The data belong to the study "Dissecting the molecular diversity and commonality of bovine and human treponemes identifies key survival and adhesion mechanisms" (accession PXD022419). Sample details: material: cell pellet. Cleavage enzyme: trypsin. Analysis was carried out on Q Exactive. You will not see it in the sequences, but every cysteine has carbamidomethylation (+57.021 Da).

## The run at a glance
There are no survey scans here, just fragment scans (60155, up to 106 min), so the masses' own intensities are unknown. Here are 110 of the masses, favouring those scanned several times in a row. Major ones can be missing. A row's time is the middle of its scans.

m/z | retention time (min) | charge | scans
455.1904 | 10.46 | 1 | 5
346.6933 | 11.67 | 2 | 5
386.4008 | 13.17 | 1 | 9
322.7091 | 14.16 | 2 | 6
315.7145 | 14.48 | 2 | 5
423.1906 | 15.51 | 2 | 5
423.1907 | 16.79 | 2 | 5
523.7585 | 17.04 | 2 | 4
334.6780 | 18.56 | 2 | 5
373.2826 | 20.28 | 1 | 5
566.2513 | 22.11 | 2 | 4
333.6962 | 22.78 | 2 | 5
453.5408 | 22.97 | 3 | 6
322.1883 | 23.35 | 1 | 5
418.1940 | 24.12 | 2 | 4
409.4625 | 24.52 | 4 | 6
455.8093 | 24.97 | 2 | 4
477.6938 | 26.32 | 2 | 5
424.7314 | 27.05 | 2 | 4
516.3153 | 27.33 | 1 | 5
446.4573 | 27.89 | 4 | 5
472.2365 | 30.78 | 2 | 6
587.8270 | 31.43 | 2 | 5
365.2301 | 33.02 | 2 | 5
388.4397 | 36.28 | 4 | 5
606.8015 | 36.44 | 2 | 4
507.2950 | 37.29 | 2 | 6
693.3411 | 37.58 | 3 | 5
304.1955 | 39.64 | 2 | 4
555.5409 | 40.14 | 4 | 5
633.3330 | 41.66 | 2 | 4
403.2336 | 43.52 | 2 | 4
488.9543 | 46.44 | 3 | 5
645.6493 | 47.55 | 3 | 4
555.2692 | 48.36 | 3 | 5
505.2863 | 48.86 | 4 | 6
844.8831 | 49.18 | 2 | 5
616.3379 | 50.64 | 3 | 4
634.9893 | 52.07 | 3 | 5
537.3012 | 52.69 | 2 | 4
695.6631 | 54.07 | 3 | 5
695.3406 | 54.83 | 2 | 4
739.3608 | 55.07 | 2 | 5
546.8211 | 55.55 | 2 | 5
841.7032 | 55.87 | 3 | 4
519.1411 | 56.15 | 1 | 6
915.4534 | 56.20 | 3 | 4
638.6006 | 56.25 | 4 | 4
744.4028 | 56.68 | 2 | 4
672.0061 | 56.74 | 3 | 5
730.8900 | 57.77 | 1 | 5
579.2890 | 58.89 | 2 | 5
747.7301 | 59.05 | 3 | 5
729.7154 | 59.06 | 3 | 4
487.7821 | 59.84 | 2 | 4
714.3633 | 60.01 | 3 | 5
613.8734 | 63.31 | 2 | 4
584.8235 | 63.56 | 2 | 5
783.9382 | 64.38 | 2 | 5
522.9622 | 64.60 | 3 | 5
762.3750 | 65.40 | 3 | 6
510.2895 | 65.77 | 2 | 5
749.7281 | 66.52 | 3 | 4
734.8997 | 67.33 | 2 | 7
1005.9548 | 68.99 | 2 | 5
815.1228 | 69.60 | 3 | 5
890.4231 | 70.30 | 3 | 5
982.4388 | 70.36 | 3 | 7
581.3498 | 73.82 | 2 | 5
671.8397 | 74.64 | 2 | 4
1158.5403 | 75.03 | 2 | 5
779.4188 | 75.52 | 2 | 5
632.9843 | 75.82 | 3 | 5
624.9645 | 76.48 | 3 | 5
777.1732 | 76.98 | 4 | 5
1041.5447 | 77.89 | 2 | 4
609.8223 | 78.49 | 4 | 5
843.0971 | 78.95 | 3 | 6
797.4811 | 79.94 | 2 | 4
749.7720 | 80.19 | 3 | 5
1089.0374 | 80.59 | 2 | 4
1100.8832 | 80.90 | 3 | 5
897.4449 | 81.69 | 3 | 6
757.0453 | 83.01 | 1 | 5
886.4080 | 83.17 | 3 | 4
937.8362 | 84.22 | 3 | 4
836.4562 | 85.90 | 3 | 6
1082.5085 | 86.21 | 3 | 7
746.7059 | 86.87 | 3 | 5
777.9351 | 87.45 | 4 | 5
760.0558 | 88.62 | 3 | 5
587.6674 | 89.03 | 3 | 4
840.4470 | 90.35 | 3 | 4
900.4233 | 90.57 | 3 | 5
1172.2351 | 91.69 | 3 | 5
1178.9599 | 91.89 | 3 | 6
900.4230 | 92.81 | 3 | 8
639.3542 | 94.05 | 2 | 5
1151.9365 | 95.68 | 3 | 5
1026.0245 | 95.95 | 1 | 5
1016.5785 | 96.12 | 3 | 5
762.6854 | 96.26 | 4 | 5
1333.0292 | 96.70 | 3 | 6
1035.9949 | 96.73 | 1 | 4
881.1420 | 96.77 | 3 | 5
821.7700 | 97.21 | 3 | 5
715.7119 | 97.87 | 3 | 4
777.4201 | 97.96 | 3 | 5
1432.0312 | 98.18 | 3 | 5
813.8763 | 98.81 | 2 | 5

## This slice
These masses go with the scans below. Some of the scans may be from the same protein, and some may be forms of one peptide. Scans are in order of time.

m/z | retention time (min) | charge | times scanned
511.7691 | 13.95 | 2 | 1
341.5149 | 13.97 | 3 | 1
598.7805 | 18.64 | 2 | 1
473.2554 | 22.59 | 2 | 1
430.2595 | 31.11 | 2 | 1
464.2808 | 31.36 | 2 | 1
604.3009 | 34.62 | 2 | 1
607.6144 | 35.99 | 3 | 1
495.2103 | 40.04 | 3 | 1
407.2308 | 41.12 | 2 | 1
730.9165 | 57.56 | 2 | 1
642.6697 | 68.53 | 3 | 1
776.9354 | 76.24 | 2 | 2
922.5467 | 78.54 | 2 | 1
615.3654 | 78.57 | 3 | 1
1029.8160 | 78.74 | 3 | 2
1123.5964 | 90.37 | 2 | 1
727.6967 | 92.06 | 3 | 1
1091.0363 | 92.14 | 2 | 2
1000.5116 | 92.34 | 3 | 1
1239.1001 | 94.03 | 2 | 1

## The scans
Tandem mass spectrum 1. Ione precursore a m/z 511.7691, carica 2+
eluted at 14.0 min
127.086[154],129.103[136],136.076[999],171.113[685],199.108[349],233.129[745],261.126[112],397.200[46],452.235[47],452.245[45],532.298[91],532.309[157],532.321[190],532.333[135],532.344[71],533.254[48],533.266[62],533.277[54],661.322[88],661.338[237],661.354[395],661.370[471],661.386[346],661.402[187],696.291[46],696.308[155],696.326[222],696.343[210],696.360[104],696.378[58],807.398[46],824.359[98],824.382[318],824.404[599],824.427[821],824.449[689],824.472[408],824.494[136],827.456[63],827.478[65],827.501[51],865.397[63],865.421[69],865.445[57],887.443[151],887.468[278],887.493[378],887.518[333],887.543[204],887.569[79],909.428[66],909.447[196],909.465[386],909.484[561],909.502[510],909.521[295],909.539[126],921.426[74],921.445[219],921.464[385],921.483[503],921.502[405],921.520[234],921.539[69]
Best hit: TPYEQTRK
Confidence in the match: 99%
Peak identities:
129.103	y1-18
136.076	Y immonium
171.113	a2
199.108	b2
452.235	y7-18(2+)
532.321	y4
661.370	y5
807.398	y6-17
824.427	y6
921.483	y7

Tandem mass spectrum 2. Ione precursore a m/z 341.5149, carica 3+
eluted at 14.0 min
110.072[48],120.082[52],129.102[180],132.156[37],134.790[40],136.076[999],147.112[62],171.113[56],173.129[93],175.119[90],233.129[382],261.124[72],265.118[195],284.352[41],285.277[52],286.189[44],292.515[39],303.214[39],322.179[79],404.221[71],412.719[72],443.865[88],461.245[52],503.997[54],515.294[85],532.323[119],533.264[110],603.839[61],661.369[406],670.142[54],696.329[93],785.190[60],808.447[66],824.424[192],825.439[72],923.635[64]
Same neutral mass as scan 1, at another charge and at about the same time. The peaks in common include scan 1's y4, y5 and y6.
Best hit: TPYEQTRK
Confidence in the match: 99%
Peak identities:
129.102	y1-18
136.076	Y immonium
147.112	y1
171.113	a2
233.129	PY-28 internal
261.124	PY internal
286.189	y2-17
303.214	y2
322.179	y5-18(2+)
412.719	y6(2+)
461.245	y7(2+)
515.294	y4-17
532.323	y4
661.369	y5
824.424	y6

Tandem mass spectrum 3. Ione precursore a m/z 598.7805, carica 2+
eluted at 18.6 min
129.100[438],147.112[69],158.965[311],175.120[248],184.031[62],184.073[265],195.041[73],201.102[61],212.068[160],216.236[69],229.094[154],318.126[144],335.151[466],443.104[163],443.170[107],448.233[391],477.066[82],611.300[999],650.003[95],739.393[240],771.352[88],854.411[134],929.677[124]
Best hit: NNNDKYICR
Confidence in the match: 99%
Peak identities:
175.120	y1
201.102	a2
212.068	b2-17
229.094	b2
318.126	y2-17
335.151	y2
448.233	y3
611.300	y4
739.393	y5
854.411	y6

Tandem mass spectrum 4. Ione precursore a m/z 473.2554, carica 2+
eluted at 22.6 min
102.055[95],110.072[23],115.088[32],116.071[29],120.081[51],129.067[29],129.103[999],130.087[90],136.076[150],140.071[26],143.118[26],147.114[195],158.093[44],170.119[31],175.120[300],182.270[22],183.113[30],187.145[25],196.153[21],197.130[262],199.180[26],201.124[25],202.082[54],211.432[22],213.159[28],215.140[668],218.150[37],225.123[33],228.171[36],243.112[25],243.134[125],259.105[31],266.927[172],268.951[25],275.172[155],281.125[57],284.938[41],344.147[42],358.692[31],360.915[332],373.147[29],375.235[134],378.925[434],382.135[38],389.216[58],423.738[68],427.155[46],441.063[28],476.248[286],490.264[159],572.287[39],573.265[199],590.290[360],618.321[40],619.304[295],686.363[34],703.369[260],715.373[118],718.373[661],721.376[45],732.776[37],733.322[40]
Best hit: ELLNSNGAK
Confidence in the match: 99%
Peak identities:
102.055	a1
129.103	y1-18
130.087	y1-17
147.114	y1
201.124	y2-17
215.140	a2
218.150	y2
225.123	b2-18
243.112	NGA internal
243.134	b2
259.105	SNG internal
275.172	y3
373.147	NSNG internal
389.216	y4
476.248	y5
572.287	y6-18
573.265	y6-17
590.290	y6
703.369	y7
Probably co-isolated: VKVEDISR/2 at m/z 473.27, with y1 175.120, b2 228.171, y3 375.235, y4 490.264, y5 619.304, y6 718.373

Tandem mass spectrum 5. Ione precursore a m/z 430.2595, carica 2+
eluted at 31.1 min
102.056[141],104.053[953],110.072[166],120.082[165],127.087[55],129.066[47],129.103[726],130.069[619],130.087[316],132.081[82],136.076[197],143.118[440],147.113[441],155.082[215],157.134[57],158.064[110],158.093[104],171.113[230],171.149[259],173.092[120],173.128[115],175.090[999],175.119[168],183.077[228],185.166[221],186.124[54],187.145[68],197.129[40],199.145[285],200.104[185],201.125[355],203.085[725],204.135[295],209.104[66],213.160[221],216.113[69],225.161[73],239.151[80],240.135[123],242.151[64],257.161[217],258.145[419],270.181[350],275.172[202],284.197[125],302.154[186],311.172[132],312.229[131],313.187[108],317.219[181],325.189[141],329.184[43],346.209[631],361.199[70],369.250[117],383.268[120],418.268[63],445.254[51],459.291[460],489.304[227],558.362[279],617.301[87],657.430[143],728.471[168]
Best hit: MAVVIAQK
Confidence in the match: 99%
Peak identities:
104.053	M immonium
129.103	y1-18
130.087	y1-17
143.118	AV-28 internal
147.113	y1
171.113	AV internal
171.149	VV-28 internal
175.090	a2
185.166	VI-28 internal
199.145	VV internal
200.104	AQ internal
203.085	b2
213.160	VI internal
257.161	y2-18
258.145	y2-17
270.181	AVV internal
275.172	y2
284.197	VIA internal
302.154	b3
312.229	VVI internal
313.187	IAQ internal
329.184	y3-17
346.209	y3
383.268	AVVI internal
459.291	y4
558.362	y5
657.430	y6
728.471	y7

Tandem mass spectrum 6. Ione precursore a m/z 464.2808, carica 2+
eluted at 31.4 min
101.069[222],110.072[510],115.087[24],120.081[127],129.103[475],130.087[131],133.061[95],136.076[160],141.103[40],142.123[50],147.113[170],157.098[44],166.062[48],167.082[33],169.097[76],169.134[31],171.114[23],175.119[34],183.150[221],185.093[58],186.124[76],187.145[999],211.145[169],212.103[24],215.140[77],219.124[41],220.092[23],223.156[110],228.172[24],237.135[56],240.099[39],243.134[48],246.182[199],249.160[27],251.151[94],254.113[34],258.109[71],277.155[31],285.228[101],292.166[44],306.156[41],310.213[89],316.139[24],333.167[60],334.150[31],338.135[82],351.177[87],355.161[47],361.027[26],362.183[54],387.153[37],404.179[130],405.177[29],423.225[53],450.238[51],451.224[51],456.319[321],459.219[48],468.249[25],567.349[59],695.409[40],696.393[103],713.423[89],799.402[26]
Best hit: TLQEPIVK
Confidence in the match: 98%
Peak identities:
129.103	y1-18
130.087	y1-17
147.113	y1
187.145	a2
215.140	b2
228.172	y2-18
246.182	y2
310.213	PIV internal
355.161	QEP internal
456.319	y4
468.249	LQEP internal
567.349	y5-18
695.409	y6-18
696.393	y6-17
713.423	y6

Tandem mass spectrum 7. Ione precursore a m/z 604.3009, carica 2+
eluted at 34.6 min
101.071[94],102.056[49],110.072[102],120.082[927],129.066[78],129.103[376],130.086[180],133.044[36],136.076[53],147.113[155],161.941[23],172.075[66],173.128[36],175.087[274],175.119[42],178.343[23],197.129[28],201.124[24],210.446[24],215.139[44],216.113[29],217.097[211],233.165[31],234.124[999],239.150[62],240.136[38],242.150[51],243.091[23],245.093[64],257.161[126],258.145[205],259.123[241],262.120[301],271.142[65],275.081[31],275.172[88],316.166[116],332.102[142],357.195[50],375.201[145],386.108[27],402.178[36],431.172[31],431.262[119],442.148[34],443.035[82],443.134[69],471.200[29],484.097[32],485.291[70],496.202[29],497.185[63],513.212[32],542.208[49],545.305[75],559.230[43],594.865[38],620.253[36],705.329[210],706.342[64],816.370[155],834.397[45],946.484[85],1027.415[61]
Best hit: NFLQCNGVQK
Confidence in the match: 99%
Peak identities:
101.071	Q immonium
120.082	F immonium
129.103	y1-18
130.086	y1-17
133.044	C(cam) immonium
147.113	y1
234.124	a2
242.150	LQ internal
245.093	b2-17
257.161	y2-18
258.145	y2-17
262.120	b2
271.142	NGV internal
275.081	CN internal
275.172	y2
332.102	CNG internal
357.195	b3-18
375.201	b3
431.172	CNGV internal
431.262	y4
545.305	y5
705.329	y6
816.370	y7-17
946.484	y8

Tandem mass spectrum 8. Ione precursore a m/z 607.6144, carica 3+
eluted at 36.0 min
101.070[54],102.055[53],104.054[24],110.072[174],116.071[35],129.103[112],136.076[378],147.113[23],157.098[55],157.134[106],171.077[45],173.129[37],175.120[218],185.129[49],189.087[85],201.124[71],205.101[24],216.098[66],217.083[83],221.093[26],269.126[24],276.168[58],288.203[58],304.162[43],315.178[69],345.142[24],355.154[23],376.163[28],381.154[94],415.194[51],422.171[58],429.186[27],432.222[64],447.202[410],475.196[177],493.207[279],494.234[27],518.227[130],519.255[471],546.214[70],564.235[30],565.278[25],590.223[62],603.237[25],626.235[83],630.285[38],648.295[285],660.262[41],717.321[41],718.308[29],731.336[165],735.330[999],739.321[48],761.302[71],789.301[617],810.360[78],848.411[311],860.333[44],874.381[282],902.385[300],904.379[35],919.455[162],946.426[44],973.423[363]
Best hit: YGGMHGGEIALSESQER
Confidence in the match: 99%
Peak identities:
101.070	Q immonium
102.055	E immonium
104.054	M immonium
110.072	H immonium
136.076	Y immonium
157.134	IA-28 internal
173.129	LS-28 internal
175.120	y1
185.129	IA internal
189.087	SE-28 internal
201.124	LS internal
216.098	SQ internal
217.083	SE internal
221.093	b2
304.162	y2
345.142	ESQ internal
381.154	HGGE internal
415.194	y3-17
432.222	y3
519.255	y4
546.214	b5
603.237	b6
630.285	y5-18
648.295	y5
660.262	b7
717.321	y6-18
718.308	y6-17
735.330	y6
761.302	a8
789.301	b8
848.411	y7
902.385	b9
919.455	y8
973.423	b10

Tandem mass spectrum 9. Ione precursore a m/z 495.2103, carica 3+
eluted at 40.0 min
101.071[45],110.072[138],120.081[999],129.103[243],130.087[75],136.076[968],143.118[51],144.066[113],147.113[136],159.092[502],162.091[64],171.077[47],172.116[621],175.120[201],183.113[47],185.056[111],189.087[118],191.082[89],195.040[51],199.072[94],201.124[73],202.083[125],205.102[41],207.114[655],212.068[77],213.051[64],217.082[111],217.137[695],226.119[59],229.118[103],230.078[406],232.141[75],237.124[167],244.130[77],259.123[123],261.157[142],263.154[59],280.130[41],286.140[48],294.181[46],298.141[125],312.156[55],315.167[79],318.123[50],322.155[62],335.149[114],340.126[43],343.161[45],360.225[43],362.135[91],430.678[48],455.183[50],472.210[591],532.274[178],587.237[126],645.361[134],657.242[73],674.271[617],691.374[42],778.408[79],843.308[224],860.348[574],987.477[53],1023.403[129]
Best hit: MIDTYWSDHCR
Confidence in the match: 99%
Peak identities:
110.072	H immonium
136.076	Y immonium
159.092	W immonium
175.120	y1
189.087	DT-28 internal
199.072	DT-18 internal
201.124	ID-28 internal
217.082	DT internal
217.137	a2
229.118	ID internal
318.123	y2-17
335.149	y2
340.126	SDH internal
430.678	y6(2+)
455.183	y3-17
472.210	y3
587.237	y4
657.242	y5-17
674.271	y5
860.348	y6
1023.403	y7
Probably co-isolated: DNLLGDVNK/2 at m/z 494.26, with y1 147.113, b2 230.078, y2 261.157, b3 343.161, y3 360.225, y5 532.274, y6 645.361

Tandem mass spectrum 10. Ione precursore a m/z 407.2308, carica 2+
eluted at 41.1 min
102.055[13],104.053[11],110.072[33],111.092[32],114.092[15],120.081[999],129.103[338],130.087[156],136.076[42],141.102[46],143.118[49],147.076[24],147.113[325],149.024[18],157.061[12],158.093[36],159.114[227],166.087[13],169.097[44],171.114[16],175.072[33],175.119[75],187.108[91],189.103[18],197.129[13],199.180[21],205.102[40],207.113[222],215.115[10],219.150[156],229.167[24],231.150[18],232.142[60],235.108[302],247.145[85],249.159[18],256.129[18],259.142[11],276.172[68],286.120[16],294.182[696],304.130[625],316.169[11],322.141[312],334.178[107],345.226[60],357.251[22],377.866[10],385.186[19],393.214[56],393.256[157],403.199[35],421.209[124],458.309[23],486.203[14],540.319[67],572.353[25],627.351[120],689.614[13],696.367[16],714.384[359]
Best hit: VSSFVFK
Confidence in the match: 99%
Peak identities:
120.081	F immonium
129.103	y1-18
130.087	y1-17
147.076	SS-28 internal
147.113	y1
157.061	SS-18 internal
159.114	a2
169.097	b2-18
175.072	SS internal
187.108	b2
207.113	SF-28 internal
219.150	FV-28 internal
235.108	SF internal
247.145	FV internal
256.129	b3-18
276.172	y2-18
294.182	y2
304.130	SSF-18 internal
316.169	SFV-18 internal
322.141	SSF internal
334.178	SFV internal
393.214	a4
403.199	b4-18
421.209	b4
540.319	y4
627.351	y5
696.367	y6-18
714.384	y6

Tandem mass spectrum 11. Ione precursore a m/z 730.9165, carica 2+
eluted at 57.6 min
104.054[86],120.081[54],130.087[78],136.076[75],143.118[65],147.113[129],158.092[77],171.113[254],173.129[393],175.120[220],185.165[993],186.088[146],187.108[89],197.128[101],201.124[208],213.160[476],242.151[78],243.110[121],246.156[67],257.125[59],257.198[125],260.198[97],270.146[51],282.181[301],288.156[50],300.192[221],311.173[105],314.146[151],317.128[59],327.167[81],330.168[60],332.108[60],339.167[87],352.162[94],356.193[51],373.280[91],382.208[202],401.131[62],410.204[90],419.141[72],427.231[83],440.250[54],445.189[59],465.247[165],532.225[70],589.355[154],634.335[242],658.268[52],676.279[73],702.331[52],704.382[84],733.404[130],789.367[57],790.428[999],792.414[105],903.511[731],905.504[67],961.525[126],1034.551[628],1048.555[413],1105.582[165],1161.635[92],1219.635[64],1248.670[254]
Best hit: IVSLSGLSDSEIIK
Confidence in the match: 99%
Peak identities:
130.087	y1-17
147.113	y1
185.165	a2
213.160	b2
260.198	y2
270.146	SLS-18 internal
282.181	b3-18
288.156	SLS internal
300.192	b3
330.168	SEI internal
332.108	DSE internal
373.280	y3
419.141	SDSE internal
589.355	y5
704.382	y6
961.525	y9
1048.555	y10
1161.635	y11
1248.670	y12
Probably co-isolated: LGANAMLGVSMAVAR/2 at m/z 730.89, with b2 171.113, y1 175.120, b3 242.151, y2 246.156, b4 356.193, b5 427.231, y6 634.335, y7 733.404, y8 790.428, y9 903.511, y10 1034.551, y11 1105.582, y12 1219.635

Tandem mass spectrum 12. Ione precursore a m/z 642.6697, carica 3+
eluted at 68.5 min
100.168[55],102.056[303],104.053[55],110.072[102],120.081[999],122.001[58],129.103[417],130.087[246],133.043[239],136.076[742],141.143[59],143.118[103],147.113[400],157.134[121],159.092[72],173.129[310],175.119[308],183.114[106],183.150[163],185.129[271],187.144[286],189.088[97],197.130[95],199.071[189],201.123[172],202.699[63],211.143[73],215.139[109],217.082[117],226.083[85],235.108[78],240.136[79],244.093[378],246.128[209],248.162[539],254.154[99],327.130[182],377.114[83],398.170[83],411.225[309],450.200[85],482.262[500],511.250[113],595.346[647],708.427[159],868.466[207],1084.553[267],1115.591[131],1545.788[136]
Best hit: IANETISLSECILAYTK
Confidence in the match: 99%
Peak identities:
102.056	E immonium
129.103	y1-18
130.087	y1-17
133.043	C(cam) immonium
136.076	Y immonium
147.113	y1
157.134	a2
173.129	IS-28 internal
183.114	IS-18 internal
185.129	b2
187.144	TI-28 internal
189.088	SE-28 internal
197.130	TI-18 internal
199.071	SE-18 internal
201.123	IS internal
215.139	TI internal
217.082	SE internal
226.083	NE-18 internal
235.108	AY internal
244.093	NE internal
248.162	y2
377.114	SEC internal
411.225	y3
482.262	y4
511.250	b5-18
595.346	y5
708.427	y6
868.466	y7
1084.553	y9

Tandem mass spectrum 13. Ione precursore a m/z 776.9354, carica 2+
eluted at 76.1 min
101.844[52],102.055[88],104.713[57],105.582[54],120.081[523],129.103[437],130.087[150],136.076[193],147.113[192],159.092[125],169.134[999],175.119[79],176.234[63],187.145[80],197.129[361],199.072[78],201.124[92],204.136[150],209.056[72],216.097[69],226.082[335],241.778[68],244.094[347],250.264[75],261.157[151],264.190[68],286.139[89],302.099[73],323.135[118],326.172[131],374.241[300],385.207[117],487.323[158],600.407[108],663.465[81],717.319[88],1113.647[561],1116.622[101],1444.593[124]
Best hit: ENPVEGDLVLLLGGK
Confidence in the match: 99%
Peak identities:
102.055	a1
129.103	y1-18
130.087	y1-17
147.113	y1
204.136	y2
216.097	a2
226.082	b2-18
244.094	b2
261.157	y3
286.139	VEG internal
302.099	EGD internal
323.135	b3-18
326.172	PVE internal
374.241	y4
385.207	GDLV internal
487.323	y5
600.407	y6
1113.647	y11

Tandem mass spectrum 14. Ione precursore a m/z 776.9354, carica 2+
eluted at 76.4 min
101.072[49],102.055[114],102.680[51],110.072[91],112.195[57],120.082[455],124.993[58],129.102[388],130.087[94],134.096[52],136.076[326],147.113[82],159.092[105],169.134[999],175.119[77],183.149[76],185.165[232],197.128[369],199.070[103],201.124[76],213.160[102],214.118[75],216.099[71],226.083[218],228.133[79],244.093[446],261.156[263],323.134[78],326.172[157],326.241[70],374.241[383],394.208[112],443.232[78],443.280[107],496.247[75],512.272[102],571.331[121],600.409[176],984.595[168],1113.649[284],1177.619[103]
Same precursor as scan 13 and at about the same time. Recurring here: that scan's b2, y1, y3, y4, y6 and y11.
Best hit: ENPVEGDLVLLLGGK
Confidence in the match: 99%
Peak identities:
102.055	a1
129.102	y1-18
130.087	y1-17
147.113	y1
216.099	a2
226.083	b2-18
228.133	LGG internal
244.093	b2
261.156	y3
323.134	b3-18
326.172	PVE internal
326.241	LVL internal
374.241	y4
600.409	y6
1113.649	y11

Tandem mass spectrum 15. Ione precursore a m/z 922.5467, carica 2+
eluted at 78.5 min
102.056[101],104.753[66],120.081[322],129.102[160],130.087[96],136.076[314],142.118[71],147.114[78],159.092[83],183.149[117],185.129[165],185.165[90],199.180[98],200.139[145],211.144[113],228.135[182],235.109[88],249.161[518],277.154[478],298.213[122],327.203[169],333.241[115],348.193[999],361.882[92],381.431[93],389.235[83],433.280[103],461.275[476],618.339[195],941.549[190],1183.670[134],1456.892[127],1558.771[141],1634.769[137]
Best hit: LYALILSEPLISAAIEK
Confidence in the match: 90%
Peak identities:
102.056	E immonium
129.102	y1-18
130.087	y1-17
136.076	Y immonium
147.114	y1
183.149	PL-28 internal
185.129	AL internal
211.144	PL internal
235.109	YA internal
249.161	a2
277.154	b2
298.213	ALI internal
348.193	b3
389.235	y3
433.280	a4
461.275	b4
618.339	y6
941.549	y9

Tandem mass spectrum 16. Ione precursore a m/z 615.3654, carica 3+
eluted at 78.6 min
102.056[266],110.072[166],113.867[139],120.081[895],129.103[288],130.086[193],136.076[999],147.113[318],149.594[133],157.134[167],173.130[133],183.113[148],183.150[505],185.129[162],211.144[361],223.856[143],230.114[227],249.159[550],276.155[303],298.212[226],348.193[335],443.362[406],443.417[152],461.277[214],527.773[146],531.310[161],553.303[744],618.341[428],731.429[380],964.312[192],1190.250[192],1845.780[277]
Same neutral mass as scan 15, in a different charge state and at about the same time. The peaks in common include that scan's b3, b4, y1 and y6.
Best hit: LYALILSEPLISAAIEK
Confidence in the match: 90%
Peak identities:
102.056	E immonium
129.103	y1-18
130.086	y1-17
136.076	Y immonium
147.113	y1
230.114	SAA internal
249.159	a2
276.155	y2
298.212	ALI internal
348.193	b3
461.277	b4
531.310	y5
618.341	y6
731.429	y7

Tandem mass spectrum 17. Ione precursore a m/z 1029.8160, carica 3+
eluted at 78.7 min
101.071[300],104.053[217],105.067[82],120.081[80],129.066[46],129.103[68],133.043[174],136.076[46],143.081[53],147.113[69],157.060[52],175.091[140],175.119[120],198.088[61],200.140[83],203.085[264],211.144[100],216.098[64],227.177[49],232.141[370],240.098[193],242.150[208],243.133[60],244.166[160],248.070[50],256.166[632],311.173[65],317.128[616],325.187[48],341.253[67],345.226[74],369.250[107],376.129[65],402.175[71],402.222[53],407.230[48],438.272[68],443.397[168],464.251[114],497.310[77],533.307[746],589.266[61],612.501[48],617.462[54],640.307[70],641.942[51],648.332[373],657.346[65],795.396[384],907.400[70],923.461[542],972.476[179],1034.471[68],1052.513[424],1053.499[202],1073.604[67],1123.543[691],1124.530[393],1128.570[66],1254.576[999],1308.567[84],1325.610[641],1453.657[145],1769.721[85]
Best hit: AAILQCLSDISSCSQQAMAEQFDSTLGR
Confidence in the match: 99%
Peak identities:
101.071	Q immonium
104.053	M immonium
120.081	F immonium
133.043	C(cam) immonium
143.081	b2
175.091	AM-28 internal
175.119	y1
198.088	SQ-18 internal
203.085	AM internal
216.098	SQ internal
227.177	IL internal
232.141	y2
242.150	LQ internal
248.070	SC internal
256.166	b3
341.253	a4
345.226	y3
369.250	b4
376.129	CSQ internal
497.310	b5
533.307	y5
640.307	b6-17
648.332	y6
657.346	b6
795.396	y7
923.461	y8
972.476	b9
1052.513	y9
1123.543	y10
1254.576	y11
1325.610	y12
1453.657	y13

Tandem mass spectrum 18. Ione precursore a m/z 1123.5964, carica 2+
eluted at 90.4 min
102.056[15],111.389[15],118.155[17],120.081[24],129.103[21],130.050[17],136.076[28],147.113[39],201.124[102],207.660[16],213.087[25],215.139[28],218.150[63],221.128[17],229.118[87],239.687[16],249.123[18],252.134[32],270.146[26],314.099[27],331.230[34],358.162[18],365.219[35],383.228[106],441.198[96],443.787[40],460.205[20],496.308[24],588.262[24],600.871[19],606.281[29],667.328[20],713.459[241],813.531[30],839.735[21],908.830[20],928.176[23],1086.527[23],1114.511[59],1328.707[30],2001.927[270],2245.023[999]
Best hit: DLETFLSLAAEEDVPATLIAK
Confidence in the match: 90%
Peak identities:
102.056	E immonium
120.081	F immonium
129.103	y1-18
147.113	y1
201.124	a2
218.150	y2
229.118	b2
252.134	PAT-18 internal
270.146	PAT internal
331.230	y3
358.162	b3
383.228	PATL internal
441.198	b4-18
588.262	b5-18
606.281	b5
713.459	y7

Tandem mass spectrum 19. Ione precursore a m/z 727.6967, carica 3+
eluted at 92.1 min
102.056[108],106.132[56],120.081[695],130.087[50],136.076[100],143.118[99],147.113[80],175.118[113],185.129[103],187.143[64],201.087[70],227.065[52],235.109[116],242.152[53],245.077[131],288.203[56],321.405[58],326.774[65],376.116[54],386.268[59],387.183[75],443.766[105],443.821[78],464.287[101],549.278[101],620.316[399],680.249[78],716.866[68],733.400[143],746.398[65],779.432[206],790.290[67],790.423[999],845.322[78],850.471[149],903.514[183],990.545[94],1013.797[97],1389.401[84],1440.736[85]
Best hit: EDMLNQLAEFSLGIACTIR
Confidence in the match: 99%
Peak identities:
102.056	a1
120.081	F immonium
175.118	y1
185.129	LA internal
201.087	AE internal
227.065	b2-18
235.109	FS internal
242.152	QL internal
245.077	b2
288.203	y2
376.116	b3
549.278	y4
620.316	y5
733.400	y6
790.423	y7
903.514	y8
990.545	y9

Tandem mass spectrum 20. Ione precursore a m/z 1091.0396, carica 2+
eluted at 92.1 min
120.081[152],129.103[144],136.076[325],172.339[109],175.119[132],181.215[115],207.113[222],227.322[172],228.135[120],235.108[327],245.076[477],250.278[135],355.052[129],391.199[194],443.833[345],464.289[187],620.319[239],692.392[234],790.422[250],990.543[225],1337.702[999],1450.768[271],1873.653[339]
The same neutral mass as scan 19, in a different charge state and at about the same time. Shared peaks include that scan's b2, y1, y5, y7 and y9.
Best hit: EDMLNQLAEFSLGIACTIR
Confidence in the match: 90%
Peak identities:
120.081	F immonium
175.119	y1
207.113	FS-28 internal
228.135	LN internal
235.108	FS internal
245.076	b2
620.319	y5
790.422	y7
990.543	y9
1337.702	y12
1450.768	y13

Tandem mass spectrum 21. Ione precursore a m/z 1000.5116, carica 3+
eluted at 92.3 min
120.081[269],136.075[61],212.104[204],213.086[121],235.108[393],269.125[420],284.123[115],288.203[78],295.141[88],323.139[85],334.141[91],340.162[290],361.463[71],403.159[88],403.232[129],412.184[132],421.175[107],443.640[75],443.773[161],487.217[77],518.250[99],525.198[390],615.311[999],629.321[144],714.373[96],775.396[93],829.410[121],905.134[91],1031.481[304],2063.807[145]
Best hit: DFASLLQDTDILALPNGAIMADVPDAQGK
Confidence in the match: 90%
Peak identities:
120.081	F immonium
212.104	PN internal
213.086	PD internal
235.108	a2
269.125	PNG internal
284.123	PDA internal
334.141	b3
340.162	PNGA internal
403.159	b4-18
403.232	y4
412.184	PDAQ internal
421.175	b4
518.250	y5
615.311	y6
629.321	b6-18
714.373	y7
775.396	b7
829.410	y8
1031.481	y10

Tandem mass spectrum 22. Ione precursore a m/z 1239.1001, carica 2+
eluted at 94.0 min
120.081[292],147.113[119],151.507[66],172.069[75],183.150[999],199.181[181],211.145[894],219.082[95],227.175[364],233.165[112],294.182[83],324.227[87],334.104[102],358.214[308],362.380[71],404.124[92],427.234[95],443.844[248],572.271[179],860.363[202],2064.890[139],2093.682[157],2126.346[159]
Best hit: LLPLFSMDMDDLLLCQDYFK
Confidence in the match: 90%
Peak identities:
120.081	F immonium
147.113	y1
199.181	a2
227.175	b2
294.182	y2
324.227	b3
358.214	PLF internal
404.124	CQD internal
572.271	y4
860.363	y6

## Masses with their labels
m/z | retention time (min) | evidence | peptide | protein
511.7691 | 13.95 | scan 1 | TPYEQTRK | Phosphoribosylformylglycinamidine synthase (A0AAE6M7T7)
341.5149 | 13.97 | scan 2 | TPYEQTRK | Phosphoribosylformylglycinamidine synthase (A0AAE6M7T7)
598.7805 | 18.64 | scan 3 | NNNDKYICR | Phosphoribosylformylglycinamidine synthase (A0AAE6M7T7)
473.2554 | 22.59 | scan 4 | ELLNSNGAK | Phosphoribosylformylglycinamidine synthase (A0AAE6M7T7)
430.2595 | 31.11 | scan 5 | MAVVIAQK | Phosphoribosylformylglycinamidine synthase (A0AAE6M7T7)
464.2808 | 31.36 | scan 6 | TLQEPIVK | Phosphoribosylformylglycinamidine synthase (A0AAE6M7T7)
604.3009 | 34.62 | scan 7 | NFLQCNGVQK | Phosphoribosylformylglycinamidine synthase (A0AAE6M7T7)
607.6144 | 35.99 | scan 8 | YGGMHGGEIALSESQER | Phosphoribosylformylglycinamidine synthase (A0AAE6M7T7)
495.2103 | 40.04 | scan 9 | MIDTYWSDHCR | Phosphoribosylformylglycinamidine synthase (A0AAE6M7T7)
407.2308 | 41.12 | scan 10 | VSSFVFK | Phosphoribosylformylglycinamidine synthase (A0AAE6M7T7)
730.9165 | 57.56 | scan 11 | IVSLSGLSDSEIIK | Phosphoribosylformylglycinamidine synthase (A0AAE6M7T7)
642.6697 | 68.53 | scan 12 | IANETISLSECILAYTK | Phosphoribosylformylglycinamidine synthase (A0AAE6M7T7)
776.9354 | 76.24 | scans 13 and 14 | ENPVEGDLVLLLGGK | Phosphoribosylformylglycinamidine synthase (A0AAE6M7T7)
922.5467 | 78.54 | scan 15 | LYALILSEPLISAAIEK | Phosphoribosylformylglycinamidine synthase (A0AAE6M7T7)
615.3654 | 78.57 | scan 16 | LYALILSEPLISAAIEK | Phosphoribosylformylglycinamidine synthase (A0AAE6M7T7)
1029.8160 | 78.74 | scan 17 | AAILQCLSDISSCSQQAMAEQFDSTLGR | Phosphoribosylformylglycinamidine synthase (A0AAE6M7T7)
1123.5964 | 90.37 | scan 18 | DLETFLSLAAEEDVPATLIAK | Phosphoribosylformylglycinamidine synthase (A0AAE6M7T7)
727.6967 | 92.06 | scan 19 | EDMLNQLAEFSLGIACTIR | Phosphoribosylformylglycinamidine synthase (A0AAE6M7T7)
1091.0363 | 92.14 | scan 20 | EDMLNQLAEFSLGIACTIR | Phosphoribosylformylglycinamidine synthase (A0AAE6M7T7)
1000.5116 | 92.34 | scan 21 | DFASLLQDTDILALPNGAIMADVPDAQGK | Phosphoribosylformylglycinamidine synthase (A0AAE6M7T7)
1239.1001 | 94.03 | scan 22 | LLPLFSMDMDDLLLCQDYFK | Phosphoribosylformylglycinamidine synthase (A0AAE6M7T7)

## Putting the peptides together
- Scans 1, 2, 3, 4, 5, 6, 7, 8, 9, 10, 11, 12, 13, 14, 15, 16, 17, 18, 19, 20, 21 and 22: 18 peptides of Phosphoribosylformylglycinamidine synthase (FUT82_14720, A0AAE6M7T7, Treponema phagedenis). These scans cover residues 27-36, 94-112, 116-129, 177-196, 209-219, 360-367, 427-441, 526-571, 593-601, 628-655, 913-937, 999-1005, 1018-1063 and 1103-1111 of its 1217 residues.